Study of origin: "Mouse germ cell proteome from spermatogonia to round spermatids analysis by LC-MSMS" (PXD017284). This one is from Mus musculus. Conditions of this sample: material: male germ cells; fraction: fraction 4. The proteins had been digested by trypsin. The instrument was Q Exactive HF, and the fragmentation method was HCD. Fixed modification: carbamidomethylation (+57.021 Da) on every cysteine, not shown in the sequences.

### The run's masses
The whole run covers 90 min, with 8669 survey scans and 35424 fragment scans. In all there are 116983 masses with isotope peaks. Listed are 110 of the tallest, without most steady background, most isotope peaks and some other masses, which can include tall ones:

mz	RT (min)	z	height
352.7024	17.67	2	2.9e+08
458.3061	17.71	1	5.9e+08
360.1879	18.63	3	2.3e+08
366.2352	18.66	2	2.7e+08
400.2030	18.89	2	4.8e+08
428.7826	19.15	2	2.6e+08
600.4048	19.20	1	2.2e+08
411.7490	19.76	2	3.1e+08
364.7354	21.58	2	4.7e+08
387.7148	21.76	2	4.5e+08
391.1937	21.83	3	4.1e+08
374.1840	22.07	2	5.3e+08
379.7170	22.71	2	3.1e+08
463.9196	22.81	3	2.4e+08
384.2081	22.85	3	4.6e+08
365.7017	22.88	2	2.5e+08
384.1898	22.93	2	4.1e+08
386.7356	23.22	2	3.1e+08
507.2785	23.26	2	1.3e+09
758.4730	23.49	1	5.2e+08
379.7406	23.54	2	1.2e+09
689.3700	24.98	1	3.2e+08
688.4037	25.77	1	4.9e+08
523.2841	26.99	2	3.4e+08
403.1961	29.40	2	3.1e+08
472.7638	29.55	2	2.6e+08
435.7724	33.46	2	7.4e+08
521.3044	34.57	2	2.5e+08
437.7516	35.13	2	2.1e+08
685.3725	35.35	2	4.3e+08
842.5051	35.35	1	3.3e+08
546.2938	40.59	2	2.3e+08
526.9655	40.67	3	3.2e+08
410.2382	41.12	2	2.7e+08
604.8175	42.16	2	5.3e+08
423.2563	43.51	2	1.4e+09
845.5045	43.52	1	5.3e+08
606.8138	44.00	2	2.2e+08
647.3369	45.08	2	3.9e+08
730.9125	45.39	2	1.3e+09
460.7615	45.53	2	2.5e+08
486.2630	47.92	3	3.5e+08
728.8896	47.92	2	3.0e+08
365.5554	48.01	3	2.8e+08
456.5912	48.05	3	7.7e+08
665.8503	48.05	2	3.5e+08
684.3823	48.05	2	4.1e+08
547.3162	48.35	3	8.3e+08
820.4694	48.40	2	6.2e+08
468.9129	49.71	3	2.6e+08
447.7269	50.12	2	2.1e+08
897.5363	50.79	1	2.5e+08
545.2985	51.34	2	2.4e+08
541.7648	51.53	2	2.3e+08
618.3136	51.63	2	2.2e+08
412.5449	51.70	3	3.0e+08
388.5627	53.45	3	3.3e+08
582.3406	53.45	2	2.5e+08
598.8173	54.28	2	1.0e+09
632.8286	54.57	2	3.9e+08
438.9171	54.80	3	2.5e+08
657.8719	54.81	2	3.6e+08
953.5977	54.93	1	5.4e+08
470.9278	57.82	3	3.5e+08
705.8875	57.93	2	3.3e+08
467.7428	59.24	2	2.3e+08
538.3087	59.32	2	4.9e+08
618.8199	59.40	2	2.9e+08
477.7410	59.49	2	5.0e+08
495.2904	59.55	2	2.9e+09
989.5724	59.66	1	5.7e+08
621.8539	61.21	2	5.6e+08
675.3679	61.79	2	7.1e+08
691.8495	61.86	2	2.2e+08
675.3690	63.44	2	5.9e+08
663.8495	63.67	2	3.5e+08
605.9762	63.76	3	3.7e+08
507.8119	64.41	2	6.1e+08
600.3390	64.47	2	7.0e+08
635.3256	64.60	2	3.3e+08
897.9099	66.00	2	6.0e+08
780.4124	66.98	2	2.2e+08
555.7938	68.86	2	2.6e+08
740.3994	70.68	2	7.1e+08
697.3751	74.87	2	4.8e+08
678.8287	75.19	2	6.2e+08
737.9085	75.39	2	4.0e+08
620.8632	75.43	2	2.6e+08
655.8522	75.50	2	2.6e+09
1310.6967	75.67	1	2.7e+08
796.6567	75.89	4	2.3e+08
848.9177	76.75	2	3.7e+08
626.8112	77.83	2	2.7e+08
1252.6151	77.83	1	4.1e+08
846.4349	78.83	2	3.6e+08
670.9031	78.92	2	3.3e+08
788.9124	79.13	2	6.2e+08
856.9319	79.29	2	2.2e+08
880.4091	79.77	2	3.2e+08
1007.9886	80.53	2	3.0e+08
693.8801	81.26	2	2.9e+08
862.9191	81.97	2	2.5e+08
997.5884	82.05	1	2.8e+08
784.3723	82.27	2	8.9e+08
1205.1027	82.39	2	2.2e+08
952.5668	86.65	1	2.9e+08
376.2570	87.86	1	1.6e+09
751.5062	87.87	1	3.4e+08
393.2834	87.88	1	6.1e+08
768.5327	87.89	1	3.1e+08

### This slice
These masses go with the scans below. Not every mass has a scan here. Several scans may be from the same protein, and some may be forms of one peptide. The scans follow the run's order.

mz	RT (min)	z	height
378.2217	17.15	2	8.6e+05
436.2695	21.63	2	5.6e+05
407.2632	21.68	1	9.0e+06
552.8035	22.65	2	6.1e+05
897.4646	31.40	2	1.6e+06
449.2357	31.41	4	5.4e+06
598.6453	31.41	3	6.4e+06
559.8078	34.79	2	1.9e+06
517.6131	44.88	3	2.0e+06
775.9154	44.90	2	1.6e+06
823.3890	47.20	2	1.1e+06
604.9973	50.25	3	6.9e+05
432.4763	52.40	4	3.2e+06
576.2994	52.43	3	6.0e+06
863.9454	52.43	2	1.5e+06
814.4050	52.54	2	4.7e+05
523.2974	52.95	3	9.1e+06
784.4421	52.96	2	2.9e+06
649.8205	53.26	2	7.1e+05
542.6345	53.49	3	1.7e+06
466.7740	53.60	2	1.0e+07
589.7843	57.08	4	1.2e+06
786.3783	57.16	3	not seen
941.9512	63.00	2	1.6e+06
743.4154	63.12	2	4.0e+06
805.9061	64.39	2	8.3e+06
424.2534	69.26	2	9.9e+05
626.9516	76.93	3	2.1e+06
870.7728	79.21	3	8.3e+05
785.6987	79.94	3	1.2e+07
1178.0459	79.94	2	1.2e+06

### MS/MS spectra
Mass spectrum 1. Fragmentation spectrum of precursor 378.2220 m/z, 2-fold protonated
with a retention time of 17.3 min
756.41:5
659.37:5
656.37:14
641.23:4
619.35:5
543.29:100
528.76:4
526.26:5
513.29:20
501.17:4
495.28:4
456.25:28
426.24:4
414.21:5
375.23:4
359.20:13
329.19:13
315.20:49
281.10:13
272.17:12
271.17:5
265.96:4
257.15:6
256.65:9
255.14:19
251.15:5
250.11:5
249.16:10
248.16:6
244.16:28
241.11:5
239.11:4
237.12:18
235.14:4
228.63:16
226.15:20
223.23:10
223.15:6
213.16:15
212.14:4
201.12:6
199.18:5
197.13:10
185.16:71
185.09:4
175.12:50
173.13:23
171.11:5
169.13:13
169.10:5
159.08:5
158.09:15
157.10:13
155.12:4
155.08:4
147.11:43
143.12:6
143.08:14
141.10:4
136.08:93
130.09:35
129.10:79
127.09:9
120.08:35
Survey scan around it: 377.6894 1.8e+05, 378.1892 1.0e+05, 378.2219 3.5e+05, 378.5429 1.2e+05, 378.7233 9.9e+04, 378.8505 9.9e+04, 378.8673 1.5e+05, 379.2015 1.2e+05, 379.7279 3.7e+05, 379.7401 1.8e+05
Rank 1: VISPSPR, 0.99
From: Isoform 2 of Leucine-rich repeat-containing protein 49 (Lrrc49, Q91YK0-2) (or a close relative)
What each peak is:
158.09  y1-NH3
175.12  y1
185.16  a2
213.16  b2
228.63  y4^2+
255.14  y2-NH3
272.17  y2
359.20  y3
456.25  y4
526.26  y5-NH3
543.29  y5
656.37  y6

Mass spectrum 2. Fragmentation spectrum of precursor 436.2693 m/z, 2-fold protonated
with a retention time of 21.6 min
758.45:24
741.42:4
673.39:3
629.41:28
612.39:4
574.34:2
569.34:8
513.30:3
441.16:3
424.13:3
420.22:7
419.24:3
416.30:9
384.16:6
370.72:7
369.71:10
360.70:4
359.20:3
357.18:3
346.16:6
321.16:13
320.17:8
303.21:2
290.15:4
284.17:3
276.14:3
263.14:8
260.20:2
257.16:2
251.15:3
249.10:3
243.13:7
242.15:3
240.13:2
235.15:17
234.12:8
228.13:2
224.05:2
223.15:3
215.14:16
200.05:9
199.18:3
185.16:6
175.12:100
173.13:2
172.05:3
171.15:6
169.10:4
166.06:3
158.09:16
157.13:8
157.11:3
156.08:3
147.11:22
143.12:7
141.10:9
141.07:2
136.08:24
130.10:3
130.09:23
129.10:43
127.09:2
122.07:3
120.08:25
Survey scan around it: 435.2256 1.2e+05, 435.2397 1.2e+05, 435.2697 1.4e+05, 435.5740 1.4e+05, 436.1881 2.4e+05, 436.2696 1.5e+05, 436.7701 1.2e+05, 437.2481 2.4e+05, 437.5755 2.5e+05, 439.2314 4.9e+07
Rank 1: IENVLKR, 0.99
From: BAG family molecular chaperone regulator 5 (Bag5, Q8CI32)
What each peak is:
157.11  y1-H2O
158.09  y1-NH3
175.12  y1
215.14  a2
243.13  b2
303.21  y2
357.18  b3
416.30  y3
612.39  y5-NH3
629.41  y5
741.42  y6-NH3
758.45  y6

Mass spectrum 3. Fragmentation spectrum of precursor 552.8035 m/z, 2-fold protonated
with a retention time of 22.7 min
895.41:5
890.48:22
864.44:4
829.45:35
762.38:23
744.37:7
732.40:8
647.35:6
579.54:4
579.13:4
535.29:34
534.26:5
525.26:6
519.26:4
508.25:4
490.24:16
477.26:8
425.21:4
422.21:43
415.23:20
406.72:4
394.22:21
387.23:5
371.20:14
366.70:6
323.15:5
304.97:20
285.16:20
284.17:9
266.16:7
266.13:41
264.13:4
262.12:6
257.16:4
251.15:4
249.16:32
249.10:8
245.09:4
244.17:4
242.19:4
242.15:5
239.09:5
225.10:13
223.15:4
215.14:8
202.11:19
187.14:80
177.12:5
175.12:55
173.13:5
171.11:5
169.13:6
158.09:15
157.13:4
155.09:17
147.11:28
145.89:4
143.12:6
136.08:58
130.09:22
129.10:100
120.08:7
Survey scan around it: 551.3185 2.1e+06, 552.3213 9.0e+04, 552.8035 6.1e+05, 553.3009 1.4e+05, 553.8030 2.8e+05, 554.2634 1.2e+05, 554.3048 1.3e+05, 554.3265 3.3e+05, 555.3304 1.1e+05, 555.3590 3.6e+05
Rank 1: TLKDLYSHK, 0.99
From: Cyclic AMP-dependent transcription factor ATF-1 (Atf1, P81269)
What each peak is:
129.10  y1-H2O
130.09  y1-NH3
136.08  immonium Y
147.11  y1
187.14  a2
215.14  b2
284.17  y2
371.20  y3
534.26  y4
647.35  y5
744.37  y6-H2O
762.38  y6
890.48  y7

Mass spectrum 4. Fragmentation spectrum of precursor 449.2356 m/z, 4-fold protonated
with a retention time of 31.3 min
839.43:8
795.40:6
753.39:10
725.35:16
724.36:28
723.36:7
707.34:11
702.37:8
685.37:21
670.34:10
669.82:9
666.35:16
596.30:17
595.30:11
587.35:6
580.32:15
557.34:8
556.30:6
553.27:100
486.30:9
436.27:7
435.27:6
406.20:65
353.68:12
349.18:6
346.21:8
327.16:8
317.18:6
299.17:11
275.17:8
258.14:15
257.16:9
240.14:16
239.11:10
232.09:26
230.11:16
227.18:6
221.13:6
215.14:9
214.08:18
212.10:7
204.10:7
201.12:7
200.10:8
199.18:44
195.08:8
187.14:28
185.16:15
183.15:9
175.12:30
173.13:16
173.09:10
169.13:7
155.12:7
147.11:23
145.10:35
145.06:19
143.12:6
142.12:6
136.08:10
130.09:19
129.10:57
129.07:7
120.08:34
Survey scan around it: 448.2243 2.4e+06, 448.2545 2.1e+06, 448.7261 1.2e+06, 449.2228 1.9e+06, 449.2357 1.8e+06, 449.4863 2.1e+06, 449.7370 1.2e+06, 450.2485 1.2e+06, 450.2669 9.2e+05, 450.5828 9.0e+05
Rank 1: LITQTFNHHN[Deamidated]QLAQK, 0.95
From: Nuclear migration protein nudC (Nudc, O35685)
What each peak is:
120.08  immonium F
129.10  y1-H2O
130.09  y1-NH3
147.11  y1
199.18  a2
227.18  b2
257.16  y2-H2O
258.14  y2-NH3
275.17  y2
346.21  y3
557.34  b5
587.35  y5
669.82  y11^2+
702.37  y6
725.35  y12-NH3^2+
839.43  y7

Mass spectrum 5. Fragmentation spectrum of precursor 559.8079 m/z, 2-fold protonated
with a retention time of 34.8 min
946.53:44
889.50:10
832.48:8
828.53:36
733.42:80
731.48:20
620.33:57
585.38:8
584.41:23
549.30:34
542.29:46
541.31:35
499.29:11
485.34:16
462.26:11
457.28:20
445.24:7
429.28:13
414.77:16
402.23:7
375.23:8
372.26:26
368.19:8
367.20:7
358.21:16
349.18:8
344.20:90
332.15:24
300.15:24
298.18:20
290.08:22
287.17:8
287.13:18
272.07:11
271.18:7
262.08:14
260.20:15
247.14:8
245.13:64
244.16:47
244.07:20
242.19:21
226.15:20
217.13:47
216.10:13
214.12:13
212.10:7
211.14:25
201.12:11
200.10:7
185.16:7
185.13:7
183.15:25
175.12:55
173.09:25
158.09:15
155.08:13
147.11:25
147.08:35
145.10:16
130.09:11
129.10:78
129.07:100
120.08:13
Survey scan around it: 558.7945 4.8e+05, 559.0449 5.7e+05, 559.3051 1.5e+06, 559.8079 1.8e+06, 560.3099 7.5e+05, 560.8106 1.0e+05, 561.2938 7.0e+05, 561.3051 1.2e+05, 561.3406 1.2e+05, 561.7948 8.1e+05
Rank 1: ATGGVLASSSLR, 0.99
From: Keratin, type II cuticular Hb4 (Krt84, Q99M73) (or a close relative), a common contaminant
What each peak is:
145.10  a2
155.08  b2-H2O
158.09  y1-NH3
173.09  b2
175.12  y1
212.10  b3-H2O
214.12  GGV internal
216.10  TGG internal
271.18  y2-NH3
287.13  b4
358.21  y3-NH3
368.19  b5-H2O
445.24  y4-NH3
462.26  y4
499.29  b6
549.30  y5
620.33  y6
733.42  y7
832.48  y8
889.50  y9
946.53  y10

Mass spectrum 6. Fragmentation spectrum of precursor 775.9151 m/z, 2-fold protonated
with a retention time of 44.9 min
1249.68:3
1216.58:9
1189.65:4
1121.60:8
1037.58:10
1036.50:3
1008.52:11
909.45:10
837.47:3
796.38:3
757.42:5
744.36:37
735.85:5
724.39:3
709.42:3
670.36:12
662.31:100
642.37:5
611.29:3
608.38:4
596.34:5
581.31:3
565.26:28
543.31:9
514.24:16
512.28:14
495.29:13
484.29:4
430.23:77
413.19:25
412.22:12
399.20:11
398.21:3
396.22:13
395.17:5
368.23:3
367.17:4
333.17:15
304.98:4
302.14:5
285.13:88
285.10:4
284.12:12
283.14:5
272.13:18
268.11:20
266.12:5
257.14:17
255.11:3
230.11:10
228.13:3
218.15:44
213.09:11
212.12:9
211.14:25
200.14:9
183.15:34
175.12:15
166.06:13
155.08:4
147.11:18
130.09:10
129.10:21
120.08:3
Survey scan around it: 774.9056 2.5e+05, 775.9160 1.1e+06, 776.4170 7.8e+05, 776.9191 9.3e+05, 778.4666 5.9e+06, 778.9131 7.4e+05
Rank 1: FHQTPANIVIPN[Deamidated]AK, 0.99
From: Origin recognition complex subunit 1 (Orc1, Q9Z1N2)
What each peak is:
120.08  immonium F
129.10  y1-H2O
130.09  y1-NH3
147.11  y1
183.15  IP-CO internal
200.14  y2-H2O
211.14  IP internal
213.09  PN[Deamidated] internal
218.15  y2
228.13  NI internal
230.11  QT internal
257.14  a2
266.12  HQ internal
283.14  PAN internal
284.12  PN[Deamidated]A internal
285.13  b2
333.17  y3
367.17  HQT internal
396.22  PANI internal
412.22  y4-H2O
413.19  b3
430.23  y4
495.29  PANIV internal
514.24  b4
543.31  y5
611.29  b5
642.37  y6
796.38  b7
909.45  b8
1008.52  b9
1037.58  y10
1121.60  b10
1249.68  y12-NH3

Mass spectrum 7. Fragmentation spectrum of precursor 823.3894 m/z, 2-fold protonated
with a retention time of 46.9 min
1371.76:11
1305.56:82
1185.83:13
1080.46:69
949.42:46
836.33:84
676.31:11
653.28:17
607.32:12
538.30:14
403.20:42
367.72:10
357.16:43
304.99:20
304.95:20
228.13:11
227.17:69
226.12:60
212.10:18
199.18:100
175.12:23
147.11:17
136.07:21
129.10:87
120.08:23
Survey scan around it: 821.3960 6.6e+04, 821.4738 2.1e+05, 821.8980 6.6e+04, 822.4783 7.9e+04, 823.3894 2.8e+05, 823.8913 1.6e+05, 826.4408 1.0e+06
Rank 1: IINPQMICASDNNR, 0.99
From: Probable threonine protease PRSS50 (Prss50, Q8BLH5)
What each peak is:
175.12  y1
199.18  a2
212.10  NP internal
226.12  PQ internal
227.17  b2
228.13  IN internal
357.16  PQM internal
403.20  y3
653.28  y11^2+
676.31  y6
836.33  y7
949.42  y8
1080.46  y9
1305.56  y11

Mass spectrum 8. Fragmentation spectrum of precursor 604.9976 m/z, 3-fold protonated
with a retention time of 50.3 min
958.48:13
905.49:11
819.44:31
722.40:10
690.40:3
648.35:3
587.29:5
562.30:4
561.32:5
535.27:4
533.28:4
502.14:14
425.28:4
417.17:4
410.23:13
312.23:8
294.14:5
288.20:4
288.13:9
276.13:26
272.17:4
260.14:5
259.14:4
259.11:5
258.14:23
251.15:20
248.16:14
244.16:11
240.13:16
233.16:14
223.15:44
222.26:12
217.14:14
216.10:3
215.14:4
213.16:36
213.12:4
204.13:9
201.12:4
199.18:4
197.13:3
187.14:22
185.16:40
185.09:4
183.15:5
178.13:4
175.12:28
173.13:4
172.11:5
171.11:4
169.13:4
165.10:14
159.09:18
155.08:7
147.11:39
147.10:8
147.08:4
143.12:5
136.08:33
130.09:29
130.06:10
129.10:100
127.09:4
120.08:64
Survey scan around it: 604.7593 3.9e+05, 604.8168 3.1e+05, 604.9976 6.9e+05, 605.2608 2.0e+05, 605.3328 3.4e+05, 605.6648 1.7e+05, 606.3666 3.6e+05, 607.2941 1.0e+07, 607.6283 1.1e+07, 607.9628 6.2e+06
Rank 1: KETWILHSQISTIEK, 0.90
From: Phosphatidylinositol-3-phosphate phosphatase MTMR7 (Mtmr7, Q9Z2C9)
What each peak is:
129.10  y1-H2O
130.09  y1-NH3
147.11  y1
159.09  immonium W
240.13  b2-H2O
258.14  b2
562.30  y14^3+
690.40  y6
905.49  y8

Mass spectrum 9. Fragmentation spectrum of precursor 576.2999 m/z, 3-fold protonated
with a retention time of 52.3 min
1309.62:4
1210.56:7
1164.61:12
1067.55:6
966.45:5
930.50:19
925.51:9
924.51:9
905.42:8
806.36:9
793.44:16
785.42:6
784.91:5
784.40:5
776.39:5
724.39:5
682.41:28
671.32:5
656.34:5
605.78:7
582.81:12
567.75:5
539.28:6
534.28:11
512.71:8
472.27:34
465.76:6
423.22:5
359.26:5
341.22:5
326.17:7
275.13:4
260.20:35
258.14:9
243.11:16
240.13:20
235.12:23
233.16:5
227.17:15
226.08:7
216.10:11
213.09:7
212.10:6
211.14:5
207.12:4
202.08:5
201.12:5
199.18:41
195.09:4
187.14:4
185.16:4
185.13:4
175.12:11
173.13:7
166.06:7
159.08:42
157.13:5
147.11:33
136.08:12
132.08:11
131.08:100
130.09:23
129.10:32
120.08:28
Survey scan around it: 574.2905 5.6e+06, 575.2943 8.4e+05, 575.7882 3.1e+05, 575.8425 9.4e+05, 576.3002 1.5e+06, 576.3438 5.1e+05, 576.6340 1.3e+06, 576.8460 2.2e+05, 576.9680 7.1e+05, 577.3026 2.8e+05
Rank 1: SAGSLFPHHGTFEVIK, 0.99
From: Mediator of RNA polymerase II transcription subunit 17 (Med17, Q8VCD5)
What each peak is:
120.08  immonium F
129.10  y1-H2O
130.09  y1-NH3
131.08  a2
147.11  y1
159.08  b2
173.13  SL-CO internal
195.09  HG internal
201.12  SL internal
207.12  PH-CO internal
216.10  b3
235.12  PH internal
240.13  GSL-H2O internal
258.14  GSL internal
260.20  y2
275.13  HH internal
359.26  y3
465.76  y8^2+
534.28  y9^2+
582.81  y10^2+
656.34  y11^2+
784.91  y14^2+
785.42  y14^2+ M+1
793.44  y7
930.50  y8
1067.55  y9
1164.61  y10
Probably mixed in: LINQPLPDLK, 2+, precursor 575.84. Ions: b2 227.17, b3 341.22, y4 472.27, y6 682.41, y8 924.51

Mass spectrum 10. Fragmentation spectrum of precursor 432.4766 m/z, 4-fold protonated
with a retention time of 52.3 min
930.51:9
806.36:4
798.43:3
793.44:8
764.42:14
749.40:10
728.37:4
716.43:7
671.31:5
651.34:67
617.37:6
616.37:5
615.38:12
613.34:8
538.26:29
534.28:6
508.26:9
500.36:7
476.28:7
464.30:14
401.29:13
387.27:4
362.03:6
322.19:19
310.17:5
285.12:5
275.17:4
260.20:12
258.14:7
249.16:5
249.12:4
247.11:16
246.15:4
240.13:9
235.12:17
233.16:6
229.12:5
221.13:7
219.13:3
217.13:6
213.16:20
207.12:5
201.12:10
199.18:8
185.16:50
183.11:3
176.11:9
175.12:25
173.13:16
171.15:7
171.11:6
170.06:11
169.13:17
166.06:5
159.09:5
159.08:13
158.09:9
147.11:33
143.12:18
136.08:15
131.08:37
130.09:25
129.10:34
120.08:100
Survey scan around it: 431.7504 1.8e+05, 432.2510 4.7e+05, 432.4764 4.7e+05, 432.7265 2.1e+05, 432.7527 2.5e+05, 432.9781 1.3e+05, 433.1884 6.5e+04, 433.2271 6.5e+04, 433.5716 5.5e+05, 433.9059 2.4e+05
The same neutral mass as scan 9, in a different charge state and at about the same time. Recurring here: scan 9's b2, y1, y2, y7, y8 and y9^2+.
Rank 1: SAGSLFPHHGTFEVIK, 0.90
From: Mediator of RNA polymerase II transcription subunit 17 (Med17, Q8VCD5)
What each peak is:
120.08  immonium F
129.10  y1-H2O
130.09  y1-NH3
131.08  a2
147.11  y1
159.08  b2
240.13  GSL-H2O internal
258.14  GSL internal
260.20  y2
285.12  b4-H2O
534.28  y9^2+
617.37  y5-H2O
793.44  y7
930.51  y8

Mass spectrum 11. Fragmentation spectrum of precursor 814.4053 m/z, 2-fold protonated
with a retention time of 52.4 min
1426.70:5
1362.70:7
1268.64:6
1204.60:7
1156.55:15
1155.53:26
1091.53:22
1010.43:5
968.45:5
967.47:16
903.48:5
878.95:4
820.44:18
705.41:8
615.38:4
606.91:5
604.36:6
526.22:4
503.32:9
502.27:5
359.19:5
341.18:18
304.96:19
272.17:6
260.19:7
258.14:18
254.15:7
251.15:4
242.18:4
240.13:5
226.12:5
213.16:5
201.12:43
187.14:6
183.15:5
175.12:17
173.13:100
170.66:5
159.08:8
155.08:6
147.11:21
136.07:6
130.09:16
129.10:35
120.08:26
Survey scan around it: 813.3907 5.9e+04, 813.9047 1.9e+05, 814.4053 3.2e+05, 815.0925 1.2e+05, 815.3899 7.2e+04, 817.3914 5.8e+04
Rank 1: TVGTLGMM[Oxidation]DTTGSVLK with an M+1 precursor, 0.95
From: Probable threonine protease PRSS50 (Prss50, Q8BLH5)
What each peak is:
129.10  y1-H2O
130.09  y1-NH3
147.11  y1
159.08  GT internal
173.13  a2
201.12  b2
213.16  VL internal
240.13  b3-H2O
242.18  y2-H2O
258.14  b3
260.19  y2
341.18  b4-H2O
359.19  b4
503.32  y5
604.36  y6
705.41  y7
820.44  y8
903.48  y9-CH4SO
967.47  y9
1091.53  y11-CH4SO
1155.53  y11
1426.70  y14

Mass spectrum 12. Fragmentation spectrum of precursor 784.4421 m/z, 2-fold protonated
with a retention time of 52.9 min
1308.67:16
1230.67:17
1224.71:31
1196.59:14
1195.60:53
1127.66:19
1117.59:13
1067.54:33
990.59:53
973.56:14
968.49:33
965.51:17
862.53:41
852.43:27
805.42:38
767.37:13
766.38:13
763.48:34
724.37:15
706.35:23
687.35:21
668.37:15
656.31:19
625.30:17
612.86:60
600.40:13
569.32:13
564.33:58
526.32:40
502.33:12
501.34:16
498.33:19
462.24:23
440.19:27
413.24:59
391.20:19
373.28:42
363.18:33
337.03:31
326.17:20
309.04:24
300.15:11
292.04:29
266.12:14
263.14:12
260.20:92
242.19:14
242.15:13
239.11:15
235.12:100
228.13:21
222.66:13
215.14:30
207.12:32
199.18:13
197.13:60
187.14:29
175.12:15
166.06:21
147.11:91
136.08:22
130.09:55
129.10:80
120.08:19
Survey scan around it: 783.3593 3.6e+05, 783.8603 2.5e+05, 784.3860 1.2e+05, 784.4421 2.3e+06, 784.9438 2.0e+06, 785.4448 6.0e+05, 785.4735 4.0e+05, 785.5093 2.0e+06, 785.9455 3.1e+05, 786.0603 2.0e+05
Rank 1: LTEPHQVYVQILK, 0.99
From: Origin recognition complex subunit 1 (Orc1, Q9Z1N2)
What each peak is:
129.10  y1-H2O
130.09  y1-NH3
136.08  immonium Y
147.11  y1
187.14  a2
197.13  b2-H2O
207.12  PH-CO internal
215.14  b2
228.13  QV internal
235.12  PH internal
242.15  QI internal
242.19  y2-H2O
260.20  y2
263.14  VY internal
266.12  HQ internal
326.17  b3-H2O
363.18  PHQ internal
373.28  y3
391.20  QVY internal
462.24  PHQV internal
501.34  y4
564.33  y9^2+
600.40  y5
612.86  y10^2+
668.37  y11-H2O^2+
706.35  b6
763.48  y6
805.42  b7
862.53  y7
968.49  b8
973.56  y8-NH3
990.59  y8
1067.54  b9
1127.66  y9
1195.60  b10
1224.71  y10

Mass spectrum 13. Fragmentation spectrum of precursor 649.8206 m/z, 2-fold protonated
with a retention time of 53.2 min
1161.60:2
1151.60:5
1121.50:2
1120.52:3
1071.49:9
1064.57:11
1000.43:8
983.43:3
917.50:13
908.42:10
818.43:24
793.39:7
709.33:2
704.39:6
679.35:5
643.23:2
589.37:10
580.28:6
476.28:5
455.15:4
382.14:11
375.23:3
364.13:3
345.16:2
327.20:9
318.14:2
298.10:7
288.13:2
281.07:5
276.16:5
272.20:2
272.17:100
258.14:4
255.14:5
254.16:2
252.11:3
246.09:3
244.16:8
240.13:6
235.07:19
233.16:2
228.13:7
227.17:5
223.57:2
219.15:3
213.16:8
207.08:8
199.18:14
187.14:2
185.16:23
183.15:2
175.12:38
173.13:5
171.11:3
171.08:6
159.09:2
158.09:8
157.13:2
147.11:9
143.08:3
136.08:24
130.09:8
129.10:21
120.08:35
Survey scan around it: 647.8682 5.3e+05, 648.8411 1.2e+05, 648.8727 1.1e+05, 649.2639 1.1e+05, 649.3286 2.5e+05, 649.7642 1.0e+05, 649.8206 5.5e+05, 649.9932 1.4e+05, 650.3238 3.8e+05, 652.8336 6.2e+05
Rank 1: M[Oxidation]SFVNDLTVTR, 0.99
From: Adipocyte plasma membrane-associated protein (Apmap, Q9D7N9)
What each peak is:
120.08  immonium F
158.09  y1-NH3
171.08  b2-CH4SO
175.12  y1
207.08  a2
235.07  b2
276.16  y2
318.14  b3-CH4SO
364.13  b3-H2O
375.23  y3
382.14  b3
476.28  y4
589.37  y5
704.39  y6
818.43  y7
917.50  y8
1064.57  y9
1151.60  y10

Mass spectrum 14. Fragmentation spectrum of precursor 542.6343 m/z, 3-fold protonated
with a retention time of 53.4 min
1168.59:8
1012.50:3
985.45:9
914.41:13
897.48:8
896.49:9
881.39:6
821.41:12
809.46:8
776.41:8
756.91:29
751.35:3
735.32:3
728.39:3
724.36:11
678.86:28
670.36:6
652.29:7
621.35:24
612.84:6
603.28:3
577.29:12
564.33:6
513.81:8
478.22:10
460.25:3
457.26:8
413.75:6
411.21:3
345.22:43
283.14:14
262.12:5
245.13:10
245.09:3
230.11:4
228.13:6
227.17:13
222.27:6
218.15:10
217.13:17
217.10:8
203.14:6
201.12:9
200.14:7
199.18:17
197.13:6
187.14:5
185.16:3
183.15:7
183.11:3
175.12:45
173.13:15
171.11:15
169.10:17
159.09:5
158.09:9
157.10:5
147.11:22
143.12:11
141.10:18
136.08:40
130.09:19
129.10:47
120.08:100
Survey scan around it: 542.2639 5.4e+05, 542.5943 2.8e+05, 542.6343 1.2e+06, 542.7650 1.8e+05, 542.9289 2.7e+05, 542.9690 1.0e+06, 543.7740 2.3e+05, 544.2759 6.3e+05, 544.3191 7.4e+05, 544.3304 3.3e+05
Rank 1: LGVDNTLSPIRN[Deamidated]GLR, 0.98
From: Origin recognition complex subunit 1 (Orc1, Q9Z1N2)
What each peak is:
143.12  a2
158.09  y1-NH3
171.11  b2
175.12  y1
345.22  y3
413.75  y7^2+
457.26  y8^2+
460.25  y4
513.81  y9^2+
564.33  y10^2+
612.84  y11-NH3^2+
621.35  y11^2+
670.36  y12-NH3^2+
678.86  y12^2+
756.91  y14^2+
809.46  y7-NH3
896.49  y8-NH3

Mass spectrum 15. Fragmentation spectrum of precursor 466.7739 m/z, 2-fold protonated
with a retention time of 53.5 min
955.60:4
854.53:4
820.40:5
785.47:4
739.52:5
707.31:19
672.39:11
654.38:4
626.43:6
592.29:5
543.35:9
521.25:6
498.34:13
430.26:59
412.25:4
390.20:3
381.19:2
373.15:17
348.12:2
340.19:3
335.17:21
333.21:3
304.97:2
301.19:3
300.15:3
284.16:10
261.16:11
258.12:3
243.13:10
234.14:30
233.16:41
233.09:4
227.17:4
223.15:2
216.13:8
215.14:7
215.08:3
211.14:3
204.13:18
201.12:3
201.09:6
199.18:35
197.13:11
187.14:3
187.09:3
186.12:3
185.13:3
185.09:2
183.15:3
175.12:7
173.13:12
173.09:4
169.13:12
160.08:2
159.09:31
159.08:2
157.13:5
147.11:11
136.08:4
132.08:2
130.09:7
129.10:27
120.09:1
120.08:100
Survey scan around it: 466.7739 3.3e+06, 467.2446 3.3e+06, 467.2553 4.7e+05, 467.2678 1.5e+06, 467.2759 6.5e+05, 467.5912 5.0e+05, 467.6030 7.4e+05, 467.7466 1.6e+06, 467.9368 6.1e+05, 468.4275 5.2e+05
Rank 1: FLEIPVSK, 0.99
From: Origin recognition complex subunit 1 (Orc1, Q9Z1N2)
What each peak is:
120.08  immonium F
129.10  y1-H2O
130.09  y1-NH3
147.11  y1
169.13  PV-CO internal
183.15  IP-CO internal
197.13  PV internal
211.14  IP internal
215.14  LE-CO internal
216.13  y2-H2O
233.16  a2
234.14  y2
243.13  LE internal
261.16  b2
284.16  PVS internal
333.21  y3
340.19  EIP internal
390.20  b3
412.25  y4-H2O
430.26  y4
543.35  y5
654.38  y6-H2O
672.39  y6
785.47  y7

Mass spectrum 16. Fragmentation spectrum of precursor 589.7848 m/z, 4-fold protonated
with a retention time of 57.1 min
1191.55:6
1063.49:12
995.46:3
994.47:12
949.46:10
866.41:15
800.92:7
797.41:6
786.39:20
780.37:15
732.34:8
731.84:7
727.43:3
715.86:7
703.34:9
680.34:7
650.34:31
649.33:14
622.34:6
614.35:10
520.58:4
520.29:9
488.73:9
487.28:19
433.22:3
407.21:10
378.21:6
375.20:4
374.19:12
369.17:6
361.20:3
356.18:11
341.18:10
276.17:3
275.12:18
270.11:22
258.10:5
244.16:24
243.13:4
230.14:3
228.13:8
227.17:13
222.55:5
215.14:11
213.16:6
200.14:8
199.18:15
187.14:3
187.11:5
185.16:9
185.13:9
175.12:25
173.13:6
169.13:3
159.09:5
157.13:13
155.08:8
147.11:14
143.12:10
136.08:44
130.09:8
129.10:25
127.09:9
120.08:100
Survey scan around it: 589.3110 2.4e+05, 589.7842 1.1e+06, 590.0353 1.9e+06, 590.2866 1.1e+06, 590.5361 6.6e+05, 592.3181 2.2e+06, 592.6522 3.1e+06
Rank 1: HHVLYFPGDVQNYHEIMTR, 0.99
From: Mitochondrial protein C2orf69 homolog (Q9D9H8)
What each peak is:
120.08  immonium F
127.09  PG-CO internal
136.08  immonium Y
155.08  PG internal
175.12  y1
185.16  VL-CO internal
200.14  VQ-CO internal
213.16  VL internal
215.14  EI-CO internal
228.13  VQ internal
243.13  EI internal
270.11  PGD internal
275.12  b2
276.17  y2
356.18  b3-H2O
369.17  PGDV internal
374.19  b3
407.21  y3
487.28  b4
520.29  y4
520.58  y13^3+
622.34  a5
649.33  y5
650.34  b5
731.84  y12^2+
732.34  y12^2+ M+1
780.37  y13^2+
786.39  y6
797.41  b6
949.46  y7
1063.49  y8
1191.55  y9

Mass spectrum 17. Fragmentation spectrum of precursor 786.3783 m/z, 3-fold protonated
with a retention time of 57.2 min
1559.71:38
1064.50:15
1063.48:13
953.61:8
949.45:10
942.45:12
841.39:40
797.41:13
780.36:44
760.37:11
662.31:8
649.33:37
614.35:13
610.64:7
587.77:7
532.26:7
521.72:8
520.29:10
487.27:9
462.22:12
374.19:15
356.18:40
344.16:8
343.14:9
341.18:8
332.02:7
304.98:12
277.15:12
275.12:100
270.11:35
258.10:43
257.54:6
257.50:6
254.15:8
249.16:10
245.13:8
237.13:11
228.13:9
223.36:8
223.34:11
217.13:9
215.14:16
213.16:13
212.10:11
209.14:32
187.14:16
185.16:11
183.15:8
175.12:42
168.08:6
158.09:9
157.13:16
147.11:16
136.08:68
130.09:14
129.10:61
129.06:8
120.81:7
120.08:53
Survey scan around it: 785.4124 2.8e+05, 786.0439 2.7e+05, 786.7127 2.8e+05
Rank 1: HHVLYFPGDVQNYHEIMTR with an M+1 precursor, 0.99
From: Mitochondrial protein C2orf69 homolog (Q9D9H8)
What each peak is:
120.08  immonium F
136.08  immonium Y
158.09  y1-NH3
175.12  y1
185.16  VL-CO internal
209.14  HV-CO internal
213.16  VL internal
217.13  FP-CO internal
228.13  VQ internal
237.13  HV internal
245.13  FP internal
249.16  LY-CO internal
270.11  PGD internal
275.12  b2
277.15  LY internal
356.18  b3-H2O
374.19  b3
487.27  b4
520.29  y4
532.26  y8^2+
587.77  y9-NH3^2+
649.33  y5
780.36  y13^2+
797.41  b6
949.45  y7
1063.48  y8
1559.71  y13

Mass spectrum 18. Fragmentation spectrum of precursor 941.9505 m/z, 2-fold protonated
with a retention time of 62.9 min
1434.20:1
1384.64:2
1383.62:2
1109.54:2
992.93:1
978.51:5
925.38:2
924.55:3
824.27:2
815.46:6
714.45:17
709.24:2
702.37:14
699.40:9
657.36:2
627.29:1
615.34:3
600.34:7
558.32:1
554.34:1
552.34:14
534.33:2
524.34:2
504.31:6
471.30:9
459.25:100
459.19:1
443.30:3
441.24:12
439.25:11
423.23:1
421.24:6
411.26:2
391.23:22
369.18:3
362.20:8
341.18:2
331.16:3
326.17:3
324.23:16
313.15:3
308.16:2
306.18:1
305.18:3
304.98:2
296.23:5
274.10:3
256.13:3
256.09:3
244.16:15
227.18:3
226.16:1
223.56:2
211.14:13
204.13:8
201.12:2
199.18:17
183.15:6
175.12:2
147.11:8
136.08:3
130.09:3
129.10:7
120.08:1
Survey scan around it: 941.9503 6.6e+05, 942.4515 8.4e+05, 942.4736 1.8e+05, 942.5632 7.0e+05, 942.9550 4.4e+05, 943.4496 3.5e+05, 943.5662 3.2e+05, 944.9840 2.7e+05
Rank 1: LLDGTGGCMYISGVPGTGK, 0.99
From: Origin recognition complex subunit 1 (Orc1, Q9Z1N2)
What each peak is:
129.10  y1-H2O
130.09  y1-NH3
136.08  immonium Y
147.11  y1
199.18  a2
201.12  IS internal
204.13  y2
227.18  b2
256.09  DGT-H2O internal
256.13  PGT internal
274.10  DGT internal
305.18  y3
313.15  PGTG internal
341.18  SGVP internal
362.20  y4
441.24  y5-H2O
459.25  y5
558.32  y6
615.34  y7
702.37  y8
815.46  y9
978.51  y10
1109.54  y11
1383.62  y14

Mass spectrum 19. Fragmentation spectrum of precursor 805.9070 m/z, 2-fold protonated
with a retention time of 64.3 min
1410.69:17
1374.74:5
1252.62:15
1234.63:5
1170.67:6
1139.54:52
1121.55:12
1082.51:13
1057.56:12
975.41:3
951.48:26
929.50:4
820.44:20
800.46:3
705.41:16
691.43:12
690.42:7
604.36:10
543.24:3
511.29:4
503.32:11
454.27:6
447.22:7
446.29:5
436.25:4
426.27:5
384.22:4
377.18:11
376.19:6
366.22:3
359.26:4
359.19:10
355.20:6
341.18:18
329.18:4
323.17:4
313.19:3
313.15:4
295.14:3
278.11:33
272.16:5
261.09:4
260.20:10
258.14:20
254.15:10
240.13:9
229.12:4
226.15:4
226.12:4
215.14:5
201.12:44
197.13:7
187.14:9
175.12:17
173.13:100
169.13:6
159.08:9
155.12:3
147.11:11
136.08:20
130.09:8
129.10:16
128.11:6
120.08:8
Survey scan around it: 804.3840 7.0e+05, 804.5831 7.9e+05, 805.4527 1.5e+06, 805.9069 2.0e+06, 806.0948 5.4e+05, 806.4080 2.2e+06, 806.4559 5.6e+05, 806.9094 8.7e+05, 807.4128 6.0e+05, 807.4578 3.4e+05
Rank 1: TVGTLGMMDTTGSVLK, 0.99
From: Probable threonine protease PRSS50 (Prss50, Q8BLH5)
What each peak is:
129.10  y1-H2O
130.09  y1-NH3
147.11  y1
159.08  GT internal
173.13  a2
187.14  TL-CO internal
197.13  TL-H2O internal
201.12  b2
215.14  TL internal
240.13  b3-H2O
258.14  b3
260.20  y2
329.18  GTLG internal
341.18  b4-H2O
359.19  b4
359.26  y3
446.29  y4
454.27  b5-H2O
503.32  y5
511.29  b6-H2O
604.36  y6
705.41  y7
820.44  y8
951.48  y9
1082.51  y10
1139.54  y11
1252.62  y12
1410.69  y14

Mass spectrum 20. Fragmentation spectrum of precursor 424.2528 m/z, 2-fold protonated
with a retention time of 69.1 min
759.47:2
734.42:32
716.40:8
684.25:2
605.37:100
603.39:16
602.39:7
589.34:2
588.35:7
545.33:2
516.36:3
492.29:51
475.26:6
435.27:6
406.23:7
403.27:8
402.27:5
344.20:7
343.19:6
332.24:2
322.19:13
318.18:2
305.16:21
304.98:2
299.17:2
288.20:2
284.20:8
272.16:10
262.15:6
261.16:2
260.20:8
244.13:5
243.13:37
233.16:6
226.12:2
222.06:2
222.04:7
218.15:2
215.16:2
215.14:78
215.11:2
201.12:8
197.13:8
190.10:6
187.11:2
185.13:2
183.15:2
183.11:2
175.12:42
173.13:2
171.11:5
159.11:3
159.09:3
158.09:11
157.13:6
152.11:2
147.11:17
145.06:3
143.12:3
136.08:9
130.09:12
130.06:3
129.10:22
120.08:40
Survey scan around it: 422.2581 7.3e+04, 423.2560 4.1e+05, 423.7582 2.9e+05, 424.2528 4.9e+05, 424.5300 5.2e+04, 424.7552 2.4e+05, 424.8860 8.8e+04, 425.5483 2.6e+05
Rank 1: LELGLFR, 0.99
From: GDP-D-glucose phosphorylase 1 (Gdpgp1, Q3TLS3)
What each peak is:
120.08  immonium F
143.12  LG-CO internal
158.09  y1-NH3
171.11  LG internal
175.12  y1
215.14  a2
233.16  LF-CO internal
243.13  b2
261.16  LF internal
284.20  LGL internal
305.16  y2-NH3
322.19  y2
435.27  y3
475.26  y4-NH3
492.29  y4
588.35  y5-NH3
605.37  y5
716.40  y6-H2O
734.42  y6

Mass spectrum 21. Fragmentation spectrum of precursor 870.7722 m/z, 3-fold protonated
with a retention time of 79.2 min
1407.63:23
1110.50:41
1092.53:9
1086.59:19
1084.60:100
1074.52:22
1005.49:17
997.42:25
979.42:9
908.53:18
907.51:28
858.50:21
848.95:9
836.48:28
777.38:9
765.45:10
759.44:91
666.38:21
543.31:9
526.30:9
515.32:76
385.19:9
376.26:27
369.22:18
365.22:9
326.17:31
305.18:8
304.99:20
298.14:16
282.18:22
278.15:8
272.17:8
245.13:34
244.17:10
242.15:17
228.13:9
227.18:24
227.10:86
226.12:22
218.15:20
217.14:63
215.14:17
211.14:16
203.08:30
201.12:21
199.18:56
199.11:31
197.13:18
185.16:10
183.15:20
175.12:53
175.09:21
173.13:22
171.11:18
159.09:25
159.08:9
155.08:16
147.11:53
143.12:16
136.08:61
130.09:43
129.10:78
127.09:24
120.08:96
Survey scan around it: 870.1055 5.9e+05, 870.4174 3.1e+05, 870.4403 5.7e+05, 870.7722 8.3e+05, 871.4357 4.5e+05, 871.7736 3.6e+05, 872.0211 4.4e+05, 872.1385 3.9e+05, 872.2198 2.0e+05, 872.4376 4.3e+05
Rank 1: AMMPGEHGSVLIDSVPEVPFPLASK with an M+2 precursor, 0.90
From: Zinc fingers and homeoboxes protein 3 (Zhx3, Q8C0Q2)
What each peak is:
120.08  immonium F
129.10  y1-H2O
130.09  y1-NH3
147.11  y1
175.09  a2
201.12  y4-NH3^2+
203.08  b2
282.18  PLA internal
305.18  y3
326.17  VPE internal
515.32  y5
526.30  PFPLA internal
759.44  y7
858.50  y8
979.42  b10-H2O
997.42  b10
1084.60  y10
1110.50  b11
1407.63  b14-H2O

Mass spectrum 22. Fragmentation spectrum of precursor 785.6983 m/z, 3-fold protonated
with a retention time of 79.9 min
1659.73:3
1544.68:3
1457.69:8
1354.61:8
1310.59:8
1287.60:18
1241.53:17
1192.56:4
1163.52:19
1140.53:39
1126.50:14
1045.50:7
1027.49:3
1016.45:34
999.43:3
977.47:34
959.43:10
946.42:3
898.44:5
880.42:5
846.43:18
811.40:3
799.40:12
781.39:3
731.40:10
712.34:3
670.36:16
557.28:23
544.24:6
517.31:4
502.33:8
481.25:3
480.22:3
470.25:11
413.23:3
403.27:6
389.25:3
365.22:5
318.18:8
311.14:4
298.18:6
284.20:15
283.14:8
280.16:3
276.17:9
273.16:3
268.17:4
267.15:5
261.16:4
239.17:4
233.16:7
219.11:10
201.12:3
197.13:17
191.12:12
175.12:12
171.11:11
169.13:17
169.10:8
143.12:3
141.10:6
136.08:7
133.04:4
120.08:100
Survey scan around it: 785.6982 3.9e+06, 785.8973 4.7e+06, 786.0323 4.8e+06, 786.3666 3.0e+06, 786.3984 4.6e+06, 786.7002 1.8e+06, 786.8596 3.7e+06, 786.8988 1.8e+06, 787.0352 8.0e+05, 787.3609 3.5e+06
Rank 1: VPAPVTMDSFFFGCELSGHTR, 0.99
From: Nucleoplasmin-3 (Npm3, Q9CPP0)
What each peak is:
120.08  immonium F
133.04  immonium C(cam)
141.10  PA-CO internal
169.10  PA internal
169.13  a2
175.12  y1
197.13  b2
201.12  VT internal
268.17  b3
276.17  y2
280.16  PVT-H2O internal
298.18  PVT internal
365.22  b4
413.23  y3
470.25  y4
480.22  y8^2+
544.24  PVTMD internal
557.28  y5
670.36  y6
781.39  y7-H2O
799.40  y7
811.40  b8
880.42  b9-H2O
898.44  b9
959.43  y8
999.43  y9-NH3
1016.45  y9
1027.49  b10-H2O
1045.50  b10
1163.52  y10
1192.56  b11
1310.59  y11
1544.68  y13

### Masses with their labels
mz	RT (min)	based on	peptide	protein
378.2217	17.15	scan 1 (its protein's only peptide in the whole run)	VISPSPR	Lrrc49 (or a close relative) (rests on one peptide)
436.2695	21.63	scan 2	IENVLKR	Bag5
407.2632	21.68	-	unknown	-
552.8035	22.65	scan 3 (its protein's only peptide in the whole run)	TLKDLYSHK	Atf1 (rests on one peptide)
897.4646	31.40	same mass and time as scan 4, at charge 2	LITQTFNHHN[Deamidated]QLAQK	Nudc
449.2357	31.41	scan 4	LITQTFNHHN[Deamidated]QLAQK	Nudc
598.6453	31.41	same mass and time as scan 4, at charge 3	LITQTFNHHN[Deamidated]QLAQK	Nudc
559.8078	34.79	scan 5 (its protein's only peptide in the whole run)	ATGGVLASSSLR	Krt84 (or a close relative), a contaminant (rests on one peptide)
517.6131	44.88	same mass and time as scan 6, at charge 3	FHQTPANIVIPN[Deamidated]AK	Orc1
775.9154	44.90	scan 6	FHQTPANIVIPN[Deamidated]AK	Orc1
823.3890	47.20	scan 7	IINPQMICASDNNR	Prss50
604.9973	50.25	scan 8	KETWILHSQISTIEK	Mtmr7
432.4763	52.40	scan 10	SAGSLFPHHGTFEVIK	Med17
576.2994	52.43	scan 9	SAGSLFPHHGTFEVIK	Med17
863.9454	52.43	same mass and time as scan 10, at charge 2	SAGSLFPHHGTFEVIK	Med17
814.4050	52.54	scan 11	TVGTLGMM[Oxidation]DTTGSVLK with an M+1 precursor	Prss50
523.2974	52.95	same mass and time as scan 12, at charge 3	LTEPHQVYVQILK	Orc1
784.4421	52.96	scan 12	LTEPHQVYVQILK	Orc1
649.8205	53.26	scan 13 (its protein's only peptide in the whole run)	M[Oxidation]SFVNDLTVTR	Apmap (rests on one peptide)
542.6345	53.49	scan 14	LGVDNTLSPIRN[Deamidated]GLR	Orc1
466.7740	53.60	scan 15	FLEIPVSK	Orc1
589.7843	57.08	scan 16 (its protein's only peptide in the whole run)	HHVLYFPGDVQNYHEIMTR	Mitochondrial protein C2orf69 homolog (Q9D9H8) (rests on one peptide)
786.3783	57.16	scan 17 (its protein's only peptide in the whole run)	HHVLYFPGDVQNYHEIMTR with an M+1 precursor	Mitochondrial protein C2orf69 homolog (Q9D9H8) (rests on one peptide)
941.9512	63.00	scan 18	LLDGTGGCMYISGVPGTGK	Orc1
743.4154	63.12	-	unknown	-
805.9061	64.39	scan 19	TVGTLGMMDTTGSVLK	Prss50
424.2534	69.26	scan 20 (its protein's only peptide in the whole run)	LELGLFR	Gdpgp1 (rests on one peptide)
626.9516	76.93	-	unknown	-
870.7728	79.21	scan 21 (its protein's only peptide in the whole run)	AMMPGEHGSVLIDSVPEVPFPLASK with an M+2 precursor	Zhx3 (rests on one peptide)
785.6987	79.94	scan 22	VPAPVTMDSFFFGCELSGHTR	Npm3
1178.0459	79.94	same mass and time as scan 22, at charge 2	VPAPVTMDSFFFGCELSGHTR	Npm3

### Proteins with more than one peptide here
- Scans 6, 12, 14, 15 and 18: 5 peptides of Origin recognition complex subunit 1 (Orc1, Q9Z1N2). These scans cover residues 91-98, 219-232, 325-339, 501-519 and 552-564 of its 840 residues.
- Scans 7, 11 and 19: 2 peptides of Probable threonine protease PRSS50 (Prss50, Q8BLH5). These scans cover residues 133-148 and 343-356 of its 439 residues.